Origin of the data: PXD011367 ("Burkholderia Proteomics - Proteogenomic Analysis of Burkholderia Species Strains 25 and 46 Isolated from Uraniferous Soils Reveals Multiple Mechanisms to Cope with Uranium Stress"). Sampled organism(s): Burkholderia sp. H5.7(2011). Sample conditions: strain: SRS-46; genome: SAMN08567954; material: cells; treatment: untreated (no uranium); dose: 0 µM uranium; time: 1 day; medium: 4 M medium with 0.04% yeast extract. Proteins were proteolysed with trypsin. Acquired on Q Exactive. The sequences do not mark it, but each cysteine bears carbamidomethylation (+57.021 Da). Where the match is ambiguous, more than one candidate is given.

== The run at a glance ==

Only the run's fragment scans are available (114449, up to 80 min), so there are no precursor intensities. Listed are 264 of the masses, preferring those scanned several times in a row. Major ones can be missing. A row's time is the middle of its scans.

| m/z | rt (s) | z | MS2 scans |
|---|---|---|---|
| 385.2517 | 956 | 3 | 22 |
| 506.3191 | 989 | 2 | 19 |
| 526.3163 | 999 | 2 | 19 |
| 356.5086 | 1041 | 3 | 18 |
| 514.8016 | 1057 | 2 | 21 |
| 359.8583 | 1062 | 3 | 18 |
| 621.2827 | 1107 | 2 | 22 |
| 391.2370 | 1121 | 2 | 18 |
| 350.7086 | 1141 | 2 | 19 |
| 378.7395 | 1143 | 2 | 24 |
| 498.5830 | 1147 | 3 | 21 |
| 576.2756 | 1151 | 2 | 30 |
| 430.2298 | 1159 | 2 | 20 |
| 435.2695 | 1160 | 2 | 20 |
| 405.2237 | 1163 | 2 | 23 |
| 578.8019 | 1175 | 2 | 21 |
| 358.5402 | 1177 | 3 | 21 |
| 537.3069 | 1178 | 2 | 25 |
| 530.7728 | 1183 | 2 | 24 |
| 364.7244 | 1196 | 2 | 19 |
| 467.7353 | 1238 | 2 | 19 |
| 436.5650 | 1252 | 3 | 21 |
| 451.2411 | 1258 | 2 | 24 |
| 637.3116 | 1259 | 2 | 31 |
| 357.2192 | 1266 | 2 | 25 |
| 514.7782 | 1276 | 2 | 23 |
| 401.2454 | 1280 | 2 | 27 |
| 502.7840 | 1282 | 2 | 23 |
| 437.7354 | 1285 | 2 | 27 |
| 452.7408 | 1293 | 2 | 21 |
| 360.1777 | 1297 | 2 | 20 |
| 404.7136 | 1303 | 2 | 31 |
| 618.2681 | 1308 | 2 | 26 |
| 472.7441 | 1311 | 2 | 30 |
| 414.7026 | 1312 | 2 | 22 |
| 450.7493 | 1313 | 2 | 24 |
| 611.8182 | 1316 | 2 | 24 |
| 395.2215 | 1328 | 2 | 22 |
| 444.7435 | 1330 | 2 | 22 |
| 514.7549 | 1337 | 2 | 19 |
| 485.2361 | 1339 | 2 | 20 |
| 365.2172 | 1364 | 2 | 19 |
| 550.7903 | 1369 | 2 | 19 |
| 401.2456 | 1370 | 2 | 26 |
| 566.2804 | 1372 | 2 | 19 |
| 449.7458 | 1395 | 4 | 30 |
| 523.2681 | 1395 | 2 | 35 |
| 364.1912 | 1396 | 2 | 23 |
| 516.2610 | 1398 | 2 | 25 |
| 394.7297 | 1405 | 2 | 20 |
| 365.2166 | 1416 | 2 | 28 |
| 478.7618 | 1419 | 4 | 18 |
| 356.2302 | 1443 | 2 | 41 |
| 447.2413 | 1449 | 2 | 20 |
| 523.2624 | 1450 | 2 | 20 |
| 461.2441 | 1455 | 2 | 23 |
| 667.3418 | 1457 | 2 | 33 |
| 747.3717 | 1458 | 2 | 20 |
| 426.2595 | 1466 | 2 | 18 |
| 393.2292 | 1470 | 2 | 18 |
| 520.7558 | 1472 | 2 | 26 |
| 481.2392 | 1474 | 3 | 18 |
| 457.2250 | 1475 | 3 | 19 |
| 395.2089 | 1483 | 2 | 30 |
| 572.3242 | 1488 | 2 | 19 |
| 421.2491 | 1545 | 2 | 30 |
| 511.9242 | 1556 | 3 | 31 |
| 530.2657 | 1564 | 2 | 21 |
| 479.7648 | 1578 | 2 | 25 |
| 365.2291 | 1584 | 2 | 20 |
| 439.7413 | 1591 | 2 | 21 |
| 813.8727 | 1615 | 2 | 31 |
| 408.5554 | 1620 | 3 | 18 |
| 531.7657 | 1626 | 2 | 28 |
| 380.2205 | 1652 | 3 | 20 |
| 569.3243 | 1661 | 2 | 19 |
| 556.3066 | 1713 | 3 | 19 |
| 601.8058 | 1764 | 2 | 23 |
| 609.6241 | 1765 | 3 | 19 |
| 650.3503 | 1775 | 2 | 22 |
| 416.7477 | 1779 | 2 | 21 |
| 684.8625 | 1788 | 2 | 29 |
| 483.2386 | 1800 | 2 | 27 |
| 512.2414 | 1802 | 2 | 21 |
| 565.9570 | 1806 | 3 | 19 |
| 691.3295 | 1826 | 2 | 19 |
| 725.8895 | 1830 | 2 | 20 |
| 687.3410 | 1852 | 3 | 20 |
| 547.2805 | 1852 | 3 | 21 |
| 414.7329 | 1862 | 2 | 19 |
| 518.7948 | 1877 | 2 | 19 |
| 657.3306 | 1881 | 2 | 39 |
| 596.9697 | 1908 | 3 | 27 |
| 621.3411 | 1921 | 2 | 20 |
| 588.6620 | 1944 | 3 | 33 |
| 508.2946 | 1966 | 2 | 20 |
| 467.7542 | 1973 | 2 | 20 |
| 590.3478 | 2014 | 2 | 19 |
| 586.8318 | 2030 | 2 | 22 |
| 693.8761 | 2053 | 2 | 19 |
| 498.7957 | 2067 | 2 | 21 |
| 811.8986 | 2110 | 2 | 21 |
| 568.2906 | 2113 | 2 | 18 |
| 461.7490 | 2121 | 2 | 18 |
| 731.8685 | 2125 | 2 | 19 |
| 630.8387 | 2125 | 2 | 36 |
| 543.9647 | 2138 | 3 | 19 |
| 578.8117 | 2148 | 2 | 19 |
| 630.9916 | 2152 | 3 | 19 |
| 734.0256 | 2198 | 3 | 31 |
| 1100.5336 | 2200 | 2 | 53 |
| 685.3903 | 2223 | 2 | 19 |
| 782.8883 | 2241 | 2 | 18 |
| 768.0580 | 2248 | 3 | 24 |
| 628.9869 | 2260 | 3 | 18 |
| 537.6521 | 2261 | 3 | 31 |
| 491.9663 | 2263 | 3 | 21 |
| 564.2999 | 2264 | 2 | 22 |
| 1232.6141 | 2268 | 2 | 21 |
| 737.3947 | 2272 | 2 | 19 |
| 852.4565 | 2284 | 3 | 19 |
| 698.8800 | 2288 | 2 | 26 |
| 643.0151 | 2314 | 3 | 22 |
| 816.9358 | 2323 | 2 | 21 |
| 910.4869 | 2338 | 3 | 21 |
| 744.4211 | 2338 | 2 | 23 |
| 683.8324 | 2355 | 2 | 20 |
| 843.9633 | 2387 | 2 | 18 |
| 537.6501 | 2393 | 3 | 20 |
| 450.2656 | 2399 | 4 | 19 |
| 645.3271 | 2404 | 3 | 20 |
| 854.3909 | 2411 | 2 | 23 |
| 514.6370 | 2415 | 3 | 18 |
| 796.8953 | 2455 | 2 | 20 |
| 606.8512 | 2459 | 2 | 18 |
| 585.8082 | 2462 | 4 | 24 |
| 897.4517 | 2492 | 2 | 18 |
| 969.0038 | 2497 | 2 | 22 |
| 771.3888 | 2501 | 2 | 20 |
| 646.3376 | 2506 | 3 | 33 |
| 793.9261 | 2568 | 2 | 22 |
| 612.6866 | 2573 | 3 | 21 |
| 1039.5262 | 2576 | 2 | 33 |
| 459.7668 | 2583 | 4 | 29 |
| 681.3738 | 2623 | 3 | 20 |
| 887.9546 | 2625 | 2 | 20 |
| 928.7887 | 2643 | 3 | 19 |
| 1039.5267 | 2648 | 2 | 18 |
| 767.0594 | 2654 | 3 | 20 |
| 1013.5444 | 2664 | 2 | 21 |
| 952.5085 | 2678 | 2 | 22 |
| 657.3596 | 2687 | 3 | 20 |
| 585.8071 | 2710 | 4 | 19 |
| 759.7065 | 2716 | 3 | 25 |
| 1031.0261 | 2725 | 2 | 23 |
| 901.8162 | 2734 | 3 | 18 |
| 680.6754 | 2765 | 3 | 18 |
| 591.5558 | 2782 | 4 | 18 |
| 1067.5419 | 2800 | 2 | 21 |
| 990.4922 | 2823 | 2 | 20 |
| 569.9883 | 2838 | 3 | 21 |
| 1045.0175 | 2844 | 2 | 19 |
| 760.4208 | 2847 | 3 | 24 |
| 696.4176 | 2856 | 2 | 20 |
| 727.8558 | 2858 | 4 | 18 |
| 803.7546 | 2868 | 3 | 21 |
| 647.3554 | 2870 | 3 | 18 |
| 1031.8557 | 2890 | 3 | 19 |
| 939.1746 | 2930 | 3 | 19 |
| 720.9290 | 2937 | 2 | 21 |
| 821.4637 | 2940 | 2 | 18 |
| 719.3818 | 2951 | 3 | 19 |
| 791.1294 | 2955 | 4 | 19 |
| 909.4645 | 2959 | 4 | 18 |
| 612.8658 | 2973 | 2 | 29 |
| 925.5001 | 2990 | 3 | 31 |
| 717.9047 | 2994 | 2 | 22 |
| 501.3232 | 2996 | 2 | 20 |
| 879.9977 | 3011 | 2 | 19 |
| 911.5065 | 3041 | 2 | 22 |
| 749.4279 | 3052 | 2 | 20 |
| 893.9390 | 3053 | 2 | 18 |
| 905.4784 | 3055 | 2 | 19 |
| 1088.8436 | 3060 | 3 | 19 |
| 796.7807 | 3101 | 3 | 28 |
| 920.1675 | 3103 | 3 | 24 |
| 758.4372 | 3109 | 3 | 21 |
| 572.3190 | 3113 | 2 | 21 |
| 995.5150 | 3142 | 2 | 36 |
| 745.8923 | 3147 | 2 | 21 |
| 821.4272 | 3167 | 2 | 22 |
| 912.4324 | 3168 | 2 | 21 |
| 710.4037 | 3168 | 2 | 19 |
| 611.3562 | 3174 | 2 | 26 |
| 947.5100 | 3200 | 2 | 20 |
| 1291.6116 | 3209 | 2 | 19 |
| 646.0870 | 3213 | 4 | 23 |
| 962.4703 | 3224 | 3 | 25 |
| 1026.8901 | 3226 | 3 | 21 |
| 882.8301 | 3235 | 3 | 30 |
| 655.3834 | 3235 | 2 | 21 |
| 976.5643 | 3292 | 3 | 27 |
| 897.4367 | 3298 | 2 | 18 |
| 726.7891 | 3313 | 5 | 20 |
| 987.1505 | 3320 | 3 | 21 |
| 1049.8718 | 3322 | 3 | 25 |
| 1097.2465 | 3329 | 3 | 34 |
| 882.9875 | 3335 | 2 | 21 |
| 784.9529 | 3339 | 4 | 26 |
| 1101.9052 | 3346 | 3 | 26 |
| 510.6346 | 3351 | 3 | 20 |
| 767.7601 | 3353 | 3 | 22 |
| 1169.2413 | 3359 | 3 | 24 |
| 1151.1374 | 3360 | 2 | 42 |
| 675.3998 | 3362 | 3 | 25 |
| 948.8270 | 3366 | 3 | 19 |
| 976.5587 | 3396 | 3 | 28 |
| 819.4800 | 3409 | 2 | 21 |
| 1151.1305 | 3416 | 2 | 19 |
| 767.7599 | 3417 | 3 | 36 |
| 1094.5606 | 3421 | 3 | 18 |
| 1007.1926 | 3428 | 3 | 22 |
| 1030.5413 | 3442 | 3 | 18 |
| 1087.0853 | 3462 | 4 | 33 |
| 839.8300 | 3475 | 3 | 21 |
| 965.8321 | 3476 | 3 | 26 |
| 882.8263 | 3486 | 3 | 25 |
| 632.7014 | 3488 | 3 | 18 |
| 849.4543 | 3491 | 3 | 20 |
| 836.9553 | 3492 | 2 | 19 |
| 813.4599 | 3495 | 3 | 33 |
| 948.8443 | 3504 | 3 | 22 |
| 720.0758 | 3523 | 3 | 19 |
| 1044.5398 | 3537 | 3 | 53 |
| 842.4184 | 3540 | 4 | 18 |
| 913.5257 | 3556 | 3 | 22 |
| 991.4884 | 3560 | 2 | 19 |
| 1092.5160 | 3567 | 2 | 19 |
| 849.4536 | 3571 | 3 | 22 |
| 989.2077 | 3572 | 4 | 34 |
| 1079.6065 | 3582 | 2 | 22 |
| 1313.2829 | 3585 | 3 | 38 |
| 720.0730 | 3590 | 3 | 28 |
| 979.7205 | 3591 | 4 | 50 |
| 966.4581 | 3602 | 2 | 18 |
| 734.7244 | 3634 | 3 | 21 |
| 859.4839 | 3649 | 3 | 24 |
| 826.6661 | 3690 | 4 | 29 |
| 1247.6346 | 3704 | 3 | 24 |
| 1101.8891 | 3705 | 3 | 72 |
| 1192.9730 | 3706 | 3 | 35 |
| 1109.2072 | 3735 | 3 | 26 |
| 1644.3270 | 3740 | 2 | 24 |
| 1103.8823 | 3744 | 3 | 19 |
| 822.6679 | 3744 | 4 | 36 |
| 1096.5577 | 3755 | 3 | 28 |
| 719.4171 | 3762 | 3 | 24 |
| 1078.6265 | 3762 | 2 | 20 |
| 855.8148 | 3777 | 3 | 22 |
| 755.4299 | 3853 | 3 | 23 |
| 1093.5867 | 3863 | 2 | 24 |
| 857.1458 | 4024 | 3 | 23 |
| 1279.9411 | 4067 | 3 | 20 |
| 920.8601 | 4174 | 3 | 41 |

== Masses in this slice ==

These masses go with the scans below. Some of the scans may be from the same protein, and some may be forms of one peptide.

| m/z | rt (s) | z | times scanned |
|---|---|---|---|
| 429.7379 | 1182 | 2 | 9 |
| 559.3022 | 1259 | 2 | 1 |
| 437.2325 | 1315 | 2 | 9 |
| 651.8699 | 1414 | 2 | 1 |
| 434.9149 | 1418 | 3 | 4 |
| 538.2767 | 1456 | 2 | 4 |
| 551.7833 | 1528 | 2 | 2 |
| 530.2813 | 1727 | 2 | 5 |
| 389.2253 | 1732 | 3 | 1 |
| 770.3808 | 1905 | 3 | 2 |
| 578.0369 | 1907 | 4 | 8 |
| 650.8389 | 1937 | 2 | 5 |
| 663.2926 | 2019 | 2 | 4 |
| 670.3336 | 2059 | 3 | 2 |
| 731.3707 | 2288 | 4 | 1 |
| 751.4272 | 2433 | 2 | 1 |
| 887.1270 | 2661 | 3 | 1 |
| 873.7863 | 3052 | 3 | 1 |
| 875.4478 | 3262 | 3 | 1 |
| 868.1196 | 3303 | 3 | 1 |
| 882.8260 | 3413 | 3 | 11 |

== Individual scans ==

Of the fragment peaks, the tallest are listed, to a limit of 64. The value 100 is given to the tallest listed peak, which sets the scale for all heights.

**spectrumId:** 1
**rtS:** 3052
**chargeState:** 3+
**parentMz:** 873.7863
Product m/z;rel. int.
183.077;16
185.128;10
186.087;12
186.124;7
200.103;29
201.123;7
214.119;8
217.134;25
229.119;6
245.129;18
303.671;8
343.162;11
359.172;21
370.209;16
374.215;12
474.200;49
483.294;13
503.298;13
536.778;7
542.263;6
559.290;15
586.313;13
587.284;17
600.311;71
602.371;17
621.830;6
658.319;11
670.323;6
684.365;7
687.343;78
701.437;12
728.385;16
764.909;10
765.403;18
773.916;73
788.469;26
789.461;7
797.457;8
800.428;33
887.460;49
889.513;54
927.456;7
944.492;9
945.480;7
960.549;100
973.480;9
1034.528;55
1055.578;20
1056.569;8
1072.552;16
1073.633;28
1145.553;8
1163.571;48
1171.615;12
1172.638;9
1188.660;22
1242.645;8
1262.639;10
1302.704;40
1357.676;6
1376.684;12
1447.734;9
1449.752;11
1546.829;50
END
Peptide matches:
- LAGQLSNLM(+15.99)QVANVEFSLSPEAQR via the M+1 peak, 99%
Fragment matches:
| m/z | ion |
|---|---|
| 374.22 | y3 |
| 600.31 | y5 |
| 687.34 | y6 |
| 800.43 | y7 |
| 887.46 | y8 |
| 1034.53 | y9 |
| 1163.57 | y10 |
| 1262.64 | y11 |
| 1376.68 | y12 |
| 185.13 | b2 |
| 370.21 | b4 |
| 483.29 | b5 |
| 684.37 | b7 |
| 797.46 | b8 |
| 944.49 | b9 |
| 1072.55 | b10 |
| 1171.62 | b11 |
| 1242.65 | b12 |
| 670.32 | y6-NH3 |
| 1145.55 | y10-H2O |
| 927.46 | b9-NH3 |
| 343.16 | internal NVE |

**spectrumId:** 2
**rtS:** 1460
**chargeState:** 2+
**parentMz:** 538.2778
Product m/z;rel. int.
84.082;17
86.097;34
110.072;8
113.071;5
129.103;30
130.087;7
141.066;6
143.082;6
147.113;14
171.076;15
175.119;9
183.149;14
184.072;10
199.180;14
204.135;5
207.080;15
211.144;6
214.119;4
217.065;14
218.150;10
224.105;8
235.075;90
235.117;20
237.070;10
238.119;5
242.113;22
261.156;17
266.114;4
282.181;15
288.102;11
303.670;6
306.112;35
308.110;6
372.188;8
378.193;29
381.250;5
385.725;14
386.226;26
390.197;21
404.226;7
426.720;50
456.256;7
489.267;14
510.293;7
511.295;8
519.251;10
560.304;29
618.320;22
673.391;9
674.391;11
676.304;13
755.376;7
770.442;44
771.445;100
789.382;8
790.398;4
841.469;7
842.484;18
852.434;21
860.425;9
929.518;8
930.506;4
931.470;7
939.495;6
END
Peptide matches:
- M(+15.99)SAPIAVEGGK, 99%
Fragment matches:
| m/z | ion |
|---|---|
| 147.11 | y1 |
| 204.14 | y2 |
| 261.16 | y3 |
| 390.20 | y4 |
| 489.27 | y5 |
| 560.30 | y6 |
| 673.39 | y7 |
| 770.44 | y8 |
| 385.73 | y8++ |
| 235.08 | b2 |
| 306.11 | b3 |
| 129.10 | y1-H2O |
| 130.09 | y1-NH3 |
| 372.19 | y4-H2O |
| 171.08 | b2-CH4SO |
| 217.07 | b2-H2O |
| 242.11 | b3-CH4SO |
| 288.10 | b3-H2O |
| 207.08 | a2 |
| 282.18 | internal API |
| 381.25 | internal PIAV |
| 510.29 | internal PIAVE |
| 84.08 | imm(K-NH3) |
| 86.10 | imm(L/I) |

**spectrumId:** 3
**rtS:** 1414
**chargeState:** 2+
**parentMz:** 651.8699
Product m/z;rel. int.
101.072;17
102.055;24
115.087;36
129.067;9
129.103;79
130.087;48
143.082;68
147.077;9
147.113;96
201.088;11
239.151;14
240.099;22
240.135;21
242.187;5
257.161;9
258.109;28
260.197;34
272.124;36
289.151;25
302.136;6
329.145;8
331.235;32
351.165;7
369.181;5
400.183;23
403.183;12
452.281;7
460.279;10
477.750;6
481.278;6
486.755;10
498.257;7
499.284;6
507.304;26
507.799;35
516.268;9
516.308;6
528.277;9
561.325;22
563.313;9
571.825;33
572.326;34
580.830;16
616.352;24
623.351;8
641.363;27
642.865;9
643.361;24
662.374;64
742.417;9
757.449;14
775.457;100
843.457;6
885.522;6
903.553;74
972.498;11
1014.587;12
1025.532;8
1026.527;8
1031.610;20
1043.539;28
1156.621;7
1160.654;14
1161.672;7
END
Peptide matches:
- AAEQKLTTEAIK, 99%
Fragment matches:
| m/z | ion |
|---|---|
| 147.11 | y1 |
| 260.20 | y2 |
| 331.24 | y3 |
| 460.28 | y4 |
| 561.33 | y5 |
| 662.37 | y6 |
| 775.46 | y7 |
| 903.55 | y8 |
| 452.28 | y8++ |
| 1031.61 | y9 |
| 516.31 | y9++ |
| 1160.65 | y10 |
| 580.83 | y10++ |
| 616.35 | y11++ |
| 143.08 | b2 |
| 272.12 | b3 |
| 400.18 | b4 |
| 528.28 | b5 |
| 641.36 | b6 |
| 742.42 | b7 |
| 843.46 | b8 |
| 972.50 | b9 |
| 486.76 | b9++ |
| 1043.54 | b10 |
| 1156.62 | b11 |
| 129.10 | y1-H2O |
| 130.09 | y1-NH3 |
| 242.19 | y2-H2O |
| 757.45 | y7-H2O |
| 1014.59 | y9-NH3 |
| 507.30 | y9-H2O++ |
| 507.80 | y9-NH3++ |
| 571.83 | y10-H2O++ |
| 623.35 | b6-H2O |
| 477.75 | b9-H2O++ |
| 1025.53 | b10-H2O |
| 115.09 | a2 |
| 642.87 | p-H2O++ |
| 201.09 | internal AE |
| 240.10 | internal EQ-H2O |
| 257.16 | internal QK |
| 258.11 | internal EQ |
| 302.14 | internal TEA |
| 329.15 | internal AEQ |
| 403.18 | internal TTEA |
| 101.07 | imm(Q) |
| 102.06 | imm(E) |
| 572.33 | y10-H2O++ isotope |
| 1026.53 | b10-H2O isotope |

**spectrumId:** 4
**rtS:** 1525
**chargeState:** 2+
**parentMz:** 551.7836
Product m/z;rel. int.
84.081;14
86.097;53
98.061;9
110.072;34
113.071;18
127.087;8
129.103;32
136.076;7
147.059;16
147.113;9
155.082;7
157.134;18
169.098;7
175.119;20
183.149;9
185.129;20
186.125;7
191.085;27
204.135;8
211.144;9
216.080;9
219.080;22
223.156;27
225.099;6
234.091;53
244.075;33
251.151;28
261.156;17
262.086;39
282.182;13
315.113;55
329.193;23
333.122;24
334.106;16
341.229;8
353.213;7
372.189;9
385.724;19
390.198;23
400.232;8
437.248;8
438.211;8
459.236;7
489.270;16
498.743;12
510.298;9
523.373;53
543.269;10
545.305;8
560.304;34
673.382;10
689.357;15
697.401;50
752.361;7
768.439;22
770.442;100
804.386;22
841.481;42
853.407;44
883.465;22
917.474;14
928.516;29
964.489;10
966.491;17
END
Against scan 2, the neutral mass is about 27.01 Da heavier. Shared peaks include that scan's y2, y3, y4, y5, y6, y7, y8 and y8++. Shifted by that mass: that scan's b2 to 262.09, b3 to 333.12.
Peptide matches:
- (+43.01)-MSAPIAVEGGK, 85%
Fragment matches:
| m/z | ion |
|---|---|
| 147.11 | y1 |
| 204.14 | y2 |
| 261.16 | y3 |
| 390.20 | y4 |
| 489.27 | y5 |
| 560.30 | y6 |
| 673.38 | y7 |
| 770.44 | y8 |
| 385.72 | y8++ |
| 841.48 | y9 |
| 928.52 | y10 |
| 262.09 | b2 |
| 333.12 | b3 |
| 129.10 | y1-H2O |
| 186.13 | y2-H2O |
| 372.19 | y4-H2O |
| 244.08 | b2-H2O |
| 315.11 | b3-H2O |
| 147.06 | a1 |
| 234.09 | a2 |
| 157.13 | internal IA-CO |
| 169.10 | internal AP |
| 183.15 | internal PI-CO |
| 185.13 | internal IA |
| 211.14 | internal PI |
| 282.18 | internal API |
| 84.08 | imm(K-NH3) |
| 86.10 | imm(L/I) |

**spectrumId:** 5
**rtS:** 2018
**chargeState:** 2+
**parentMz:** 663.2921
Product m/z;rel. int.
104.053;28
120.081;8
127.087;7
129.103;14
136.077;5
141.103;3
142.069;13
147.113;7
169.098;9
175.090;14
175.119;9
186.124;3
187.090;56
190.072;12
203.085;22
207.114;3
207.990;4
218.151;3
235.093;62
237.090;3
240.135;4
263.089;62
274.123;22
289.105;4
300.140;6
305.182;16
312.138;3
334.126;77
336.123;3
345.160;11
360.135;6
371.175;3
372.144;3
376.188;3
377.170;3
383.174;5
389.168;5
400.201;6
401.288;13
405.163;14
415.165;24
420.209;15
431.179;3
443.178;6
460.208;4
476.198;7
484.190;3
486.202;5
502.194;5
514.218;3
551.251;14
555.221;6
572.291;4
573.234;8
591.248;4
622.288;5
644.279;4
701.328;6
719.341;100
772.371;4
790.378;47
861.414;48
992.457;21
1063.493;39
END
Peptide matches:
- MMAMAAPAMDSAK, 99%
Fragment matches:
| m/z | ion |
|---|---|
| 147.11 | y1 |
| 218.15 | y2 |
| 305.18 | y3 |
| 420.21 | y4 |
| 551.25 | y5 |
| 622.29 | y6 |
| 719.34 | y7 |
| 790.38 | y8 |
| 861.41 | y9 |
| 992.46 | y10 |
| 1063.49 | y11 |
| 263.09 | b2 |
| 334.13 | b3 |
| 129.10 | y1-H2O |
| 701.33 | y7-H2O |
| 772.37 | y8-H2O |
| 235.09 | a2 |
| 141.10 | internal AP-CO |
| 169.10 | internal AP |
| 175.09 | internal MA-CO |
| 203.09 | internal MA |
| 240.14 | internal AAP |
| 274.12 | internal AMA |
| 300.14 | internal PAM |
| 345.16 | internal AMAA |
| 371.18 | internal MAAP |
| 405.16 | internal MAMA |
| 415.17 | internal PAMD |
| 502.19 | internal PAMDS |
| 573.23 | internal PAMDSA |
| 104.05 | imm(M) |

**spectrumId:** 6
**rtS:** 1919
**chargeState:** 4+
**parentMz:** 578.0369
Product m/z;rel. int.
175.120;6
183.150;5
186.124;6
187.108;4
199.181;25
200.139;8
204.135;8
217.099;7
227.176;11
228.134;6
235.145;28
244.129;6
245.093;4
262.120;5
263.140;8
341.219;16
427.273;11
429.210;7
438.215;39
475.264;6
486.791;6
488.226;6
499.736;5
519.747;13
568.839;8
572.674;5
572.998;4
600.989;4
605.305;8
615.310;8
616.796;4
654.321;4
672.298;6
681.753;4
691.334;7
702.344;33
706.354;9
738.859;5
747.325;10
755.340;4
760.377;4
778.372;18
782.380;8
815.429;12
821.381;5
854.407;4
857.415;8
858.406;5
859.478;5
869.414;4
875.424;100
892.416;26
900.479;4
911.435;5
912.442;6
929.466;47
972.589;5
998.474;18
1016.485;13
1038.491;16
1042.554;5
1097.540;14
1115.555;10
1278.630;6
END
Peptide matches:
- GVSGVTAHTGAFSVYPSTDRDGK, 90%
Fragment matches:
| m/z | ion |
|---|---|
| 204.14 | y2 |
| 475.26 | y4 |
| 691.33 | y6 |
| 778.37 | y7 |
| 875.42 | y8 |
| 438.22 | y8++ |
| 1038.49 | y9 |
| 519.75 | y9++ |
| 869.41 | y16++ |
| 244.13 | b3 |
| 186.12 | y2-H2O |
| 187.11 | y2-NH3 |
| 857.42 | y8-H2O |
| 429.21 | y8-H2O++ |
| 672.30 | internal PSTDRD |

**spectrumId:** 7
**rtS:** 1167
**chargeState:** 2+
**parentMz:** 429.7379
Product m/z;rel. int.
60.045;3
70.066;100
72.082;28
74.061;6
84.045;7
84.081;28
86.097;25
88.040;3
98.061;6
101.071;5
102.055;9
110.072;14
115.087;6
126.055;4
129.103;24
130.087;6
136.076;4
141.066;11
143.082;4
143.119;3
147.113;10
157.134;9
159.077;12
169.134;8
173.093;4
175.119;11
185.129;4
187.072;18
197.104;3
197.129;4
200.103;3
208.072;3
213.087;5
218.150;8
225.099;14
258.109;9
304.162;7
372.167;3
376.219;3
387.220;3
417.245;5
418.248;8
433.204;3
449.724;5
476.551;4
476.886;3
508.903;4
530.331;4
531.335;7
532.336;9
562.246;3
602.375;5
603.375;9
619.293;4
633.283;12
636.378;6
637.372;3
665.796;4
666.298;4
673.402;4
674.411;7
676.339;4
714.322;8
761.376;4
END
Peptide matches:
- ADAALAQAK, 99%
Fragment matches:
| m/z | ion |
|---|---|
| 147.11 | y1 |
| 218.15 | y2 |
| 417.25 | y4 |
| 530.33 | y5 |
| 187.07 | b2 |
| 258.11 | b3 |
| 129.10 | y1-H2O |
| 130.09 | y1-NH3 |
| 159.08 | a2 |
| 84.05 | imm(Q-NH3) |
| 84.08 | imm(K-NH3) |
| 86.10 | imm(L/I) |
| 88.04 | imm(D) |
| 101.07 | imm(Q) |

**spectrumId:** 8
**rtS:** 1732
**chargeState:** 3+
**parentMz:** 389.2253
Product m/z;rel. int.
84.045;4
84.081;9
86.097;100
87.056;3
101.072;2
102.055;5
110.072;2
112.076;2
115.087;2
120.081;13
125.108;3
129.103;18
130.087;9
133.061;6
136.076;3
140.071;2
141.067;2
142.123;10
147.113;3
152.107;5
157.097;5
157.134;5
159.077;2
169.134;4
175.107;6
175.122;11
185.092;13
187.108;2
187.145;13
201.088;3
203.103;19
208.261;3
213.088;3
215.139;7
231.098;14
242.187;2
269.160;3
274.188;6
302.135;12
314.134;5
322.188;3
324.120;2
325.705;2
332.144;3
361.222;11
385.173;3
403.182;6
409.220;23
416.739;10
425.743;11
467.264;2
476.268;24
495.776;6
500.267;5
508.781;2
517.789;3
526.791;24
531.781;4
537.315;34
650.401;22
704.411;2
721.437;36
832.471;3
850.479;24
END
Peptide matches:
- LTTEAIKSFR, 99%
Fragment matches:
| m/z | ion |
|---|---|
| 322.19 | y2 |
| 409.22 | y3 |
| 537.32 | y4 |
| 269.16 | y4++ |
| 650.40 | y5 |
| 325.71 | y5++ |
| 721.44 | y6 |
| 361.22 | y6++ |
| 850.48 | y7 |
| 425.74 | y7++ |
| 476.27 | y8++ |
| 526.79 | y9++ |
| 215.14 | b2 |
| 704.41 | y6-NH3 |
| 832.47 | y7-H2O |
| 416.74 | y7-H2O++ |
| 467.26 | y8-H2O++ |
| 517.79 | y9-H2O++ |
| 187.15 | a2 |
| 175.11 | internal TT-CO |
| 185.09 | internal TT-H2O |
| 201.09 | internal EA |
| 203.10 | internal TT |
| 213.09 | internal TE-H2O |
| 231.10 | internal TE |
| 242.19 | internal IK |
| 302.14 | internal TEA |
| 314.13 | internal TTE-H2O |
| 332.14 | internal TTE |
| 403.18 | internal TTEA |
| 84.05 | imm(E-H2O) |
| 84.08 | imm(K-NH3) |
| 86.10 | imm(L/I) |
| 102.06 | imm(E) |
| 120.08 | imm(F) |

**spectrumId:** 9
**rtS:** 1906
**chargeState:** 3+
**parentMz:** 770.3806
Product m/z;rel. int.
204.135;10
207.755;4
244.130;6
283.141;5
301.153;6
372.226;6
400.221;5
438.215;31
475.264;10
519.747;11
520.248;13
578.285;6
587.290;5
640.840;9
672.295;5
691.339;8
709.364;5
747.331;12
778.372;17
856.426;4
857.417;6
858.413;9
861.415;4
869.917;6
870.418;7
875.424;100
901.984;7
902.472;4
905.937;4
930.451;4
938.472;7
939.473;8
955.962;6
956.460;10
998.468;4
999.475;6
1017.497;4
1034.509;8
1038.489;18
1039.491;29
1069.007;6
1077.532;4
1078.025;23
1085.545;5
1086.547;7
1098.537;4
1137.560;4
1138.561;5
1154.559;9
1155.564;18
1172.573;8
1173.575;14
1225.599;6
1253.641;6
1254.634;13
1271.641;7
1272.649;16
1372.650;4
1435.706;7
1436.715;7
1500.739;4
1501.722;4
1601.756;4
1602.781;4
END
The same neutral mass as scan 6, in a different charge state and at about the same time. Recurring here: that scan's y2, y4, y6, y7, y8, y8++, y9 and y9++.
Peptide matches:
- GVSGVTAHTGAFSVYPSTDRDGK, 99%
Fragment matches:
| m/z | ion |
|---|---|
| 204.14 | y2 |
| 475.26 | y4 |
| 691.34 | y6 |
| 778.37 | y7 |
| 875.42 | y8 |
| 438.22 | y8++ |
| 1038.49 | y9 |
| 519.75 | y9++ |
| 1137.56 | y10 |
| 244.13 | b3 |
| 301.15 | b4 |
| 400.22 | b5 |
| 709.36 | b8 |
| 938.47 | b11 |
| 1085.55 | b12 |
| 1172.57 | b13 |
| 1271.64 | b14 |
| 857.42 | y8-H2O |
| 283.14 | b4-H2O |
| 1154.56 | b13-H2O |
| 1253.64 | b14-H2O |
| 372.23 | a5 |
| 672.30 | internal PSTDRD |
| 520.25 | y9++ isotope |
| 939.47 | b11 isotope |
| 1138.56 | y10 isotope |

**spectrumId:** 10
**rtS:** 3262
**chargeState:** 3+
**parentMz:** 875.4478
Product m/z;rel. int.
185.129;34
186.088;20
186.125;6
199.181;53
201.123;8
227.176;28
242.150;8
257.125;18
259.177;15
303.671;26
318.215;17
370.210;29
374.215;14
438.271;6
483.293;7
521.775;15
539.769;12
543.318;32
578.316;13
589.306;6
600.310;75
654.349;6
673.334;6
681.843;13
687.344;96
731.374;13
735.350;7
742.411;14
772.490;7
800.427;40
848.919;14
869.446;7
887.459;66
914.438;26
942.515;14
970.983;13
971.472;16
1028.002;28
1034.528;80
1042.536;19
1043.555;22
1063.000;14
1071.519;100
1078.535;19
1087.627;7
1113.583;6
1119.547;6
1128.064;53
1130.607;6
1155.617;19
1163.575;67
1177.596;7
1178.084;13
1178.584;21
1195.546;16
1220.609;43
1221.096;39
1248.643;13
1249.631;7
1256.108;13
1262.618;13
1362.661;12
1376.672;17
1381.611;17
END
Peptide matches: unknown

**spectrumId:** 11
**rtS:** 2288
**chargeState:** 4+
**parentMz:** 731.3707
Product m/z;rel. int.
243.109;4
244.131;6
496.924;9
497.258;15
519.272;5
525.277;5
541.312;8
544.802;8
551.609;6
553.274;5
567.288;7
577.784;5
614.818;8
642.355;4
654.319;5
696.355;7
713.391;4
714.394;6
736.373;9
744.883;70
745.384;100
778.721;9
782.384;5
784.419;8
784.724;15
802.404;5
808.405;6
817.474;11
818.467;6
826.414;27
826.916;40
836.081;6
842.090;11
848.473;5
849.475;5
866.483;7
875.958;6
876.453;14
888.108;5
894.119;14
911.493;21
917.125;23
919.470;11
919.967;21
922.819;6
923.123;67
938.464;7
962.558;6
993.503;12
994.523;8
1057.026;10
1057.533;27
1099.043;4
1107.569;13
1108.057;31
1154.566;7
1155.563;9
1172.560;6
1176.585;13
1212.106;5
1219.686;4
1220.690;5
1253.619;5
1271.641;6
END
Against scan 9, this peptide measures about 613.33 Da heavier. Recurring here: scan 9's b3, b11, b13 and b14. Moved by the same mass, divided by the ion's charge: scan 9's y2 to 817.47 (y7 here), y8++ to 744.88 (y13++ here), y9++ to 826.41 (y14++ here).
Peptide matches:
- GVSGVTAHTGAFSVYPSTDRDGKISAWR, 90%
Fragment matches:
| m/z | ion |
|---|---|
| 519.27 | y4 |
| 817.47 | y7 |
| 544.80 | y9++ |
| 696.36 | y12++ |
| 744.88 | y13++ |
| 496.92 | y13+++ |
| 826.41 | y14++ |
| 875.96 | y15++ |
| 919.47 | y16++ |
| 1057.03 | y19++ |
| 1107.57 | y20++ |
| 244.13 | b3 |
| 938.46 | b11 |
| 1172.56 | b13 |
| 1271.64 | b14 |
| 736.37 | y13-NH3++ |
| 1099.04 | y20-NH3++ |
| 1154.57 | b13-H2O |
| 577.78 | b13-H2O++ |
| 1253.62 | b14-H2O |
| 497.26 | y13+++ isotope |
| 745.38 | y13++ isotope |
| 826.92 | y14++ isotope |
| 876.45 | y15++ isotope |
| 919.97 | y16++ isotope |
| 1155.56 | b13-H2O isotope |

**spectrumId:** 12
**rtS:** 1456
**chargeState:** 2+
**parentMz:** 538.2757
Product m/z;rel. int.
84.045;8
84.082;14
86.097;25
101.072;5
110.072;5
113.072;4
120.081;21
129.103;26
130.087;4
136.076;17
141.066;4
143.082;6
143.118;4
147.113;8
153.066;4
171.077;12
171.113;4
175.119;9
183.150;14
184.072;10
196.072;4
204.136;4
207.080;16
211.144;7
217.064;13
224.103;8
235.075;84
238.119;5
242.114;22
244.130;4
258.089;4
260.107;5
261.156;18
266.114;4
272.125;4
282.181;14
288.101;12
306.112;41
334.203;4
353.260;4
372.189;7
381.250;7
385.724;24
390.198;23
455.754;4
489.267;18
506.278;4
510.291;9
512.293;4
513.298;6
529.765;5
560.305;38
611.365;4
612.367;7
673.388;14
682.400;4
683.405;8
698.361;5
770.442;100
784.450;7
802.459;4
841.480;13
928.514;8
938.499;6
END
The same precursor as scan 2 and at about the same time. Shared peaks include scan 2's y2, y3, y4, y5, y6, y7, y8 and y8++.
Peptide matches:
- M(+15.99)SAPIAVEGGK, 99%
Fragment matches:
| m/z | ion |
|---|---|
| 147.11 | y1 |
| 204.14 | y2 |
| 261.16 | y3 |
| 390.20 | y4 |
| 489.27 | y5 |
| 560.31 | y6 |
| 673.39 | y7 |
| 770.44 | y8 |
| 385.72 | y8++ |
| 841.48 | y9 |
| 928.51 | y10 |
| 235.08 | b2 |
| 306.11 | b3 |
| 129.10 | y1-H2O |
| 130.09 | y1-NH3 |
| 244.13 | y3-NH3 |
| 372.19 | y4-H2O |
| 455.75 | y10-H2O++ |
| 171.08 | b2-CH4SO |
| 217.06 | b2-H2O |
| 242.11 | b3-CH4SO |
| 288.10 | b3-H2O |
| 207.08 | a2 |
| 506.28 | p-CH4SO++ |
| 529.77 | p-NH3++ |
| 143.12 | internal AV-CO |
| 171.11 | internal AV |
| 183.15 | internal PI-CO |
| 211.14 | internal PI |
| 282.18 | internal API |
| 381.25 | internal PIAV |
| 510.29 | internal PIAVE |
| 84.05 | imm(E-H2O) |
| 84.08 | imm(K-NH3) |
| 86.10 | imm(L/I) |

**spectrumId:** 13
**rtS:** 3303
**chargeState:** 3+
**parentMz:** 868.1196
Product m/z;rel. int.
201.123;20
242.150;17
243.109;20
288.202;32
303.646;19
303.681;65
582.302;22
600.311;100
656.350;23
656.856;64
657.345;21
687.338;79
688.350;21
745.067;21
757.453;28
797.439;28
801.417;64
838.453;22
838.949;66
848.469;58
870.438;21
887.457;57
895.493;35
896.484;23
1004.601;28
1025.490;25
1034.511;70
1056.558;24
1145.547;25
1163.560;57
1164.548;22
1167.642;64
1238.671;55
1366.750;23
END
Peptide matches:
- LAGQLSNLMQVANVEFSLSPEAQR, 90%
Fragment matches:
| m/z | ion |
|---|---|
| 600.31 | y5 |
| 687.34 | y6 |
| 887.46 | y8 |
| 1034.51 | y9 |
| 1163.56 | y10 |
| 242.15 | b3 |
| 797.44 | b8 |
| 1056.56 | b10 |
| 582.30 | y5-H2O |
| 870.44 | y8-NH3 |
| 1145.55 | y10-H2O |

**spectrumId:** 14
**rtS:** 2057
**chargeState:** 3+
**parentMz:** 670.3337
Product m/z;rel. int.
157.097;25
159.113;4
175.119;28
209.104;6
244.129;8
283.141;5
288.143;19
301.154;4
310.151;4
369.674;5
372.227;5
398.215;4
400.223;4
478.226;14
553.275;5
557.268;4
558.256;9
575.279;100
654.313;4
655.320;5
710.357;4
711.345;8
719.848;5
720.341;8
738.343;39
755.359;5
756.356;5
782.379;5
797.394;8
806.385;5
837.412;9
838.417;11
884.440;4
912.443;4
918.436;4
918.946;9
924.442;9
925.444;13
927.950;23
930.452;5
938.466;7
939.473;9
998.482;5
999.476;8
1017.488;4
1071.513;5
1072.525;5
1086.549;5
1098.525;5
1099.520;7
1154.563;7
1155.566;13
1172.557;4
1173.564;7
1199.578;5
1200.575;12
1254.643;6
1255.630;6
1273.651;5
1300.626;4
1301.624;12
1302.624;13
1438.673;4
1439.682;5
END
Against scan 6, this peptide measures about 300.14 Da lighter. The peaks in common include scan 6's b3. Shifted by that mass, divided by the ion's charge: that scan's y4 to 175.12 (y1 here), y7 to 478.23 (y4 here), y8 to 575.28 (y5 here), y8++ to 288.14 (y5++ here), y9 to 738.34 (y6 here).
Peptide matches:
- GVSGVTAHTGAFSVYPSTDR, 99%
Fragment matches:
| m/z | ion |
|---|---|
| 175.12 | y1 |
| 478.23 | y4 |
| 575.28 | y5 |
| 288.14 | y5++ |
| 738.34 | y6 |
| 369.67 | y6++ |
| 837.41 | y7 |
| 924.44 | y8 |
| 1071.51 | y9 |
| 1199.58 | y11 |
| 1300.63 | y12 |
| 157.10 | b2 |
| 244.13 | b3 |
| 301.15 | b4 |
| 400.22 | b5 |
| 938.47 | b11 |
| 557.27 | y5-H2O |
| 558.26 | y5-NH3 |
| 918.44 | y18-NH3++ |
| 283.14 | b4-H2O |
| 1154.56 | b13-H2O |
| 372.23 | a5 |
| 209.10 | internal AH |
| 310.15 | internal TAH |
| 918.95 | y18-NH3++ isotope |
| 1072.53 | y9 isotope |

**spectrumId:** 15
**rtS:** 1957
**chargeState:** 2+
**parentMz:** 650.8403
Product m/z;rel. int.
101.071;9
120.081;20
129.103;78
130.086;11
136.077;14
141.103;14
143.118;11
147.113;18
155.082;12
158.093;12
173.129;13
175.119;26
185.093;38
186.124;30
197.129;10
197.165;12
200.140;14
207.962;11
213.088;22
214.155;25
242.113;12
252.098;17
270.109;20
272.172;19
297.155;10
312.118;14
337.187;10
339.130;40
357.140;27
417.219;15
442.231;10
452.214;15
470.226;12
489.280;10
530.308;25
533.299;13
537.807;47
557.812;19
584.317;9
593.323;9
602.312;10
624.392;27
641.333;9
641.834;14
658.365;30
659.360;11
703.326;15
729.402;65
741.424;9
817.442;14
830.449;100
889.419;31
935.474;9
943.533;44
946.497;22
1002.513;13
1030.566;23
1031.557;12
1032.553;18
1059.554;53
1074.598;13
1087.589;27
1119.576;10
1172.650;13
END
Peptide matches:
- DPGSLTAQLNQR via the M+1 peak, 99%
Fragment matches:
| m/z | ion |
|---|---|
| 175.12 | y1 |
| 417.22 | y3 |
| 530.31 | y4 |
| 658.37 | y5 |
| 729.40 | y6 |
| 830.45 | y7 |
| 943.53 | y8 |
| 1030.57 | y9 |
| 1087.59 | y10 |
| 213.09 | b2 |
| 270.11 | b3 |
| 357.14 | b4 |
| 470.23 | b5 |
| 158.09 | y1-NH3 |
| 584.32 | y11-NH3++ |
| 252.10 | b3-H2O |
| 339.13 | b4-H2O |
| 452.21 | b5-H2O |
| 185.09 | a2 |
| 242.11 | a3 |
| 442.23 | a5 |
| 641.33 | p-H2O++ |
| 155.08 | internal PG |
| 101.07 | imm(Q) |
| 641.83 | p-H2O++ isotope |

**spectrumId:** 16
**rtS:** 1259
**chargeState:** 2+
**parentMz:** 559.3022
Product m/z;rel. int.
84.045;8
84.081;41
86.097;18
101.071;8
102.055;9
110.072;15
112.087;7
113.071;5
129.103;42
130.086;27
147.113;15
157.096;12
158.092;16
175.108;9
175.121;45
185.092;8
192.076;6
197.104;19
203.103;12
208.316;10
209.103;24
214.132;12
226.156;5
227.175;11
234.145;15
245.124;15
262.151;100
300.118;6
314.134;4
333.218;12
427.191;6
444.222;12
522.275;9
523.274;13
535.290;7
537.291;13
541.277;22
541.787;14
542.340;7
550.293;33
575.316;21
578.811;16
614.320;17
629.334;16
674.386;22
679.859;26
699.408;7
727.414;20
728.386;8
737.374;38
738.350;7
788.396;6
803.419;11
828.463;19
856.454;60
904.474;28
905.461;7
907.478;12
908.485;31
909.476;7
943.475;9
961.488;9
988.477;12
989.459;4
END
Peptide matches:
- GRTEVALESR, 99%
Fragment matches:
| m/z | ion |
|---|---|
| 175.12 | y1 |
| 262.15 | y2 |
| 575.32 | y5 |
| 674.39 | y6 |
| 803.42 | y7 |
| 904.47 | y8 |
| 214.13 | b2 |
| 444.22 | b4 |
| 614.32 | b6 |
| 727.41 | b7 |
| 856.45 | b8 |
| 943.48 | b9 |
| 158.09 | y1-NH3 |
| 245.12 | y2-NH3 |
| 522.28 | y9-NH3++ |
| 197.10 | b2-NH3 |
| 427.19 | b4-NH3 |
| 828.46 | a8 |
| 550.29 | p-H2O++ |
| 84.05 | imm(E-H2O) |
| 86.10 | imm(L/I) |
| 102.06 | imm(E) |
| 112.09 | imm(R-NH3) |

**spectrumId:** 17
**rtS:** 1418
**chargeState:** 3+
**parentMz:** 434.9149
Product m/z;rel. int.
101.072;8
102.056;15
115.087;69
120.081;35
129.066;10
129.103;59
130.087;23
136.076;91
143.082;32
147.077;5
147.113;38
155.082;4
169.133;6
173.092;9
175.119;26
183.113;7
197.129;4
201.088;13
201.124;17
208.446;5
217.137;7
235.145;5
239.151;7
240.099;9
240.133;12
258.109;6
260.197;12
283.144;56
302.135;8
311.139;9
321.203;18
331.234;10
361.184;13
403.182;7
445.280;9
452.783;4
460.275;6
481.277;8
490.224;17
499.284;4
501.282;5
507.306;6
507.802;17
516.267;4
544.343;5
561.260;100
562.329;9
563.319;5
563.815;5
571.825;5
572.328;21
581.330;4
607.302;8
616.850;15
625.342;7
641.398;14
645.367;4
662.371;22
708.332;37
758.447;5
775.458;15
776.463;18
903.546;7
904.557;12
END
Same neutral mass as scan 3, at another charge and at about the same time. The peaks in common include scan 3's b2, y1, y2, y3, y4, y6, y7 and y8.
Peptide matches:
- AAEQKLTTEAIK, 99%
Fragment matches:
| m/z | ion |
|---|---|
| 147.11 | y1 |
| 260.20 | y2 |
| 331.23 | y3 |
| 460.28 | y4 |
| 662.37 | y6 |
| 775.46 | y7 |
| 903.55 | y8 |
| 143.08 | b2 |
| 129.10 | y1-H2O |
| 130.09 | y1-NH3 |
| 507.31 | y9-H2O++ |
| 507.80 | y9-NH3++ |
| 571.83 | y10-H2O++ |
| 115.09 | a2 |
| 302.14 | internal TEA |
| 403.18 | internal TTEA |
| 499.28 | internal EQKL |
| 101.07 | imm(Q) |
| 102.06 | imm(E) |

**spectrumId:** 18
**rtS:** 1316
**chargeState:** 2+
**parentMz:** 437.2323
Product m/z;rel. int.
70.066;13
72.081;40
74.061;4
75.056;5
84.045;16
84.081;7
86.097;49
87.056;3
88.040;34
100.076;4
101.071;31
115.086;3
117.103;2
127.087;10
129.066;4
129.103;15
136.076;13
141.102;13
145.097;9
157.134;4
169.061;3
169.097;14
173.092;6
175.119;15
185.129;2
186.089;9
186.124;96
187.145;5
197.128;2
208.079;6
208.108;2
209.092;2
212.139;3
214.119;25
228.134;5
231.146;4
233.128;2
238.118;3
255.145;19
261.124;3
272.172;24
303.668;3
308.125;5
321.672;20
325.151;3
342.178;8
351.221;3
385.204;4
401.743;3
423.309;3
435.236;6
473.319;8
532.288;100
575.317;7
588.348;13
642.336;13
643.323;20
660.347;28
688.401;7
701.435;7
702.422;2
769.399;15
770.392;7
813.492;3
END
Peptide matches:
- NVQPYPR, 95%
Fragment matches:
| m/z | ion |
|---|---|
| 175.12 | y1 |
| 272.17 | y2 |
| 435.24 | y3 |
| 532.29 | y4 |
| 660.35 | y5 |
| 214.12 | b2 |
| 342.18 | b3 |
| 255.15 | y2-NH3 |
| 643.32 | y5-NH3 |
| 325.15 | b3-NH3 |
| 87.06 | a1 |
| 186.12 | a2 |
| 228.13 | internal VQ |
| 233.13 | internal PY-CO |
| 261.12 | internal PY |
| 70.07 | imm(P) |
| 72.08 | imm(V) |
| 84.05 | imm(Q-NH3) |
| 101.07 | imm(Q) |
| 136.08 | imm(Y) |

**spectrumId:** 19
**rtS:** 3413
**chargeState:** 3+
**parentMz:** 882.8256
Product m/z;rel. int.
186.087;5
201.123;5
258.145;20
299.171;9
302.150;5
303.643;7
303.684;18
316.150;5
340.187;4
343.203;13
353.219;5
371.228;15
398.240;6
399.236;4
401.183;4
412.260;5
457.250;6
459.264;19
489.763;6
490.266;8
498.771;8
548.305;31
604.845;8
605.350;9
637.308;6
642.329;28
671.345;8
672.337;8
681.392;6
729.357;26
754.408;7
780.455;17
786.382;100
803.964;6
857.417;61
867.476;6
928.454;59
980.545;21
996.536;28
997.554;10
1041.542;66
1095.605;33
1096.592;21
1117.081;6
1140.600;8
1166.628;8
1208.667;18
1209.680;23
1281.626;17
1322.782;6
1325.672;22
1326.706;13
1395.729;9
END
Peptide matches: unknown

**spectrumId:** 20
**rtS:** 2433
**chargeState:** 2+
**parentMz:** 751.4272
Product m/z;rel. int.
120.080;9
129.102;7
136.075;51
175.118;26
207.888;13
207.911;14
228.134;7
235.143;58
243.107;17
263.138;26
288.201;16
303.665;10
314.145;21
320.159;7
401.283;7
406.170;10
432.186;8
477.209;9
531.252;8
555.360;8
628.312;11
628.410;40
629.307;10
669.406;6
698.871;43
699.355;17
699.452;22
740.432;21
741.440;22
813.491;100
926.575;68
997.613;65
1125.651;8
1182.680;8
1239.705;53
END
Peptide matches: unknown

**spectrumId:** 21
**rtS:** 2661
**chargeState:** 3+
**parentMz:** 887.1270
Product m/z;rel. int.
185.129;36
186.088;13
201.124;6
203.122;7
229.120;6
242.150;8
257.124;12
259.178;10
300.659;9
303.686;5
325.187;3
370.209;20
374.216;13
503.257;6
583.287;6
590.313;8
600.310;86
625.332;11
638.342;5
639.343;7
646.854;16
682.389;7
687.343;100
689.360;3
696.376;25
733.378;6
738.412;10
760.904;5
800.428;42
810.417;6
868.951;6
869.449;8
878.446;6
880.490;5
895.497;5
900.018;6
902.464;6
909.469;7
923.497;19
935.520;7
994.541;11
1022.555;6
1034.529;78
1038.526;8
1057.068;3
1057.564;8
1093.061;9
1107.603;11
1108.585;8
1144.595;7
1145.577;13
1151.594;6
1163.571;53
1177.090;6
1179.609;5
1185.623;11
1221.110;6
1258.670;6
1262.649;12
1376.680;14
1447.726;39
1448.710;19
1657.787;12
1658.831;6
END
Peptide matches: unidentified

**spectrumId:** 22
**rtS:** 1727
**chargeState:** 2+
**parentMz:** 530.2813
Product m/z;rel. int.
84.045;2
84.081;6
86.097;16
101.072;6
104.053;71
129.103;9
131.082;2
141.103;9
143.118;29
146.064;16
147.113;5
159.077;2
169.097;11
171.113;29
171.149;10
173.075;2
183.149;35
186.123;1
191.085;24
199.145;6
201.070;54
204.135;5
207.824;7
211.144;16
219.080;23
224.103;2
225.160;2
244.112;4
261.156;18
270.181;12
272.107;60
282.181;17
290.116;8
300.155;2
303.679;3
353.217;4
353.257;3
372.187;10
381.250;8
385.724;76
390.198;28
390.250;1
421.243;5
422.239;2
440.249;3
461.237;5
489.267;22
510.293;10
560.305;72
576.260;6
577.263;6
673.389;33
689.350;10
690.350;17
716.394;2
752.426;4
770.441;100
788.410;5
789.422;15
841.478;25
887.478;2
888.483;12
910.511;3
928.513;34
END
Compared with scan 12, this peptide measures about 15.99 Da lighter. Recurring here: scan 12's y4, y5, y6, y7, y8, y8++, y9 and y10. Moved by the same mass: scan 12's b2 to 219.08, b3 to 290.12.
Peptide matches:
- MSAPIAVEGGK, 99%
Fragment matches:
| m/z | ion |
|---|---|
| 147.11 | y1 |
| 204.14 | y2 |
| 261.16 | y3 |
| 390.20 | y4 |
| 489.27 | y5 |
| 560.31 | y6 |
| 673.39 | y7 |
| 770.44 | y8 |
| 385.72 | y8++ |
| 841.48 | y9 |
| 421.24 | y9++ |
| 928.51 | y10 |
| 219.08 | b2 |
| 290.12 | b3 |
| 129.10 | y1-H2O |
| 186.12 | y2-H2O |
| 372.19 | y4-H2O |
| 752.43 | y8-H2O |
| 201.07 | b2-H2O |
| 272.11 | b3-H2O |
| 191.09 | a2 |
| 131.08 | internal SA-CO |
| 141.10 | internal AP-CO |
| 159.08 | internal SA |
| 169.10 | internal AP |
| 183.15 | internal PI-CO |
| 211.14 | internal PI |
| 282.18 | internal API |
| 300.16 | internal AVE |
| 353.22 | internal APIA |
| 381.25 | internal PIAV |
| 510.29 | internal PIAVE |
| 84.05 | imm(E-H2O) |
| 84.08 | imm(K-NH3) |
| 86.10 | imm(L/I) |
| 104.05 | imm(M) |
Probably mixed in: AVVVLDAQDK/2 at m/z 529.30, with b2 171.11, b3 270.18, y4 461.24, y5 576.26, y6 689.35, y8 887.48

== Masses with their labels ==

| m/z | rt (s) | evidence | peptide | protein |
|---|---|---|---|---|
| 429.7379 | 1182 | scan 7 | ADAALAQAK | a variant or close relative of DUF541 domain-containing protein (A0A103U581) |
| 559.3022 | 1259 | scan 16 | GRTEVALESR | DUF541 domain-containing protein (A0A103U581) |
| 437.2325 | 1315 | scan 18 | NVQPYPR | DUF541 domain-containing protein (A0A103U581) |
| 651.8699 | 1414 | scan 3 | AAEQKLTTEAIK | DUF541 domain-containing protein (A0A103U581) |
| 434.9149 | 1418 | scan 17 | AAEQKLTTEAIK | DUF541 domain-containing protein (A0A103U581) |
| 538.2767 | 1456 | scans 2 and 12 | M(+15.99)SAPIAVEGGK | DUF541 domain-containing protein (A0A103U581) |
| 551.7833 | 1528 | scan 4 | (+43.01)-MSAPIAVEGGK | DUF541 domain-containing protein (A0A103U581) |
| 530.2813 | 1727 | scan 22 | MSAPIAVEGGK | DUF541 domain-containing protein (A0A103U581) |
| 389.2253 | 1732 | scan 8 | LTTEAIKSFR | DUF541 domain-containing protein (A0A103U581) |
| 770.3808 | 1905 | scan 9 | GVSGVTAHTGAFSVYPSTDRDGK | DUF541 domain-containing protein (A0A103U581) |
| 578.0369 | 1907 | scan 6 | GVSGVTAHTGAFSVYPSTDRDGK | DUF541 domain-containing protein (A0A103U581) |
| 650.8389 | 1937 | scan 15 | DPGSLTAQLNQR via the M+1 peak | DUF541 domain-containing protein (A0A103U581) |
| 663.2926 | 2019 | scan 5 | MMAMAAPAMDSAK | a variant or close relative of DUF541 domain-containing protein (A0A103U581) |
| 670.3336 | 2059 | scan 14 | GVSGVTAHTGAFSVYPSTDR | DUF541 domain-containing protein (A0A103U581) |
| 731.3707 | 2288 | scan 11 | GVSGVTAHTGAFSVYPSTDRDGKISAWR | DUF541 domain-containing protein (A0A103U581) |
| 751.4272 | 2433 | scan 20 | not assigned | - |
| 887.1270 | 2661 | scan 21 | not assigned | - |
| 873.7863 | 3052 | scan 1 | LAGQLSNLM(+15.99)QVANVEFSLSPEAQR via the M+1 peak | DUF541 domain-containing protein (A0A103U581) |
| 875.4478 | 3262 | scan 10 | not assigned | - |
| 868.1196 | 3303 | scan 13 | LAGQLSNLMQVANVEFSLSPEAQR | DUF541 domain-containing protein (A0A103U581) |
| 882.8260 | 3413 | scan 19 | not assigned | - |

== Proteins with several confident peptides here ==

- Scans 1, 2, 3, 4, 5, 6, 7, 8, 9, 11, 12, 13, 14, 15, 16, 17, 18 and 22: 12 peptides of DUF541 domain-containing protein (WS90_17895, A0A103U581, Burkholderia cepacia) or of its close relatives.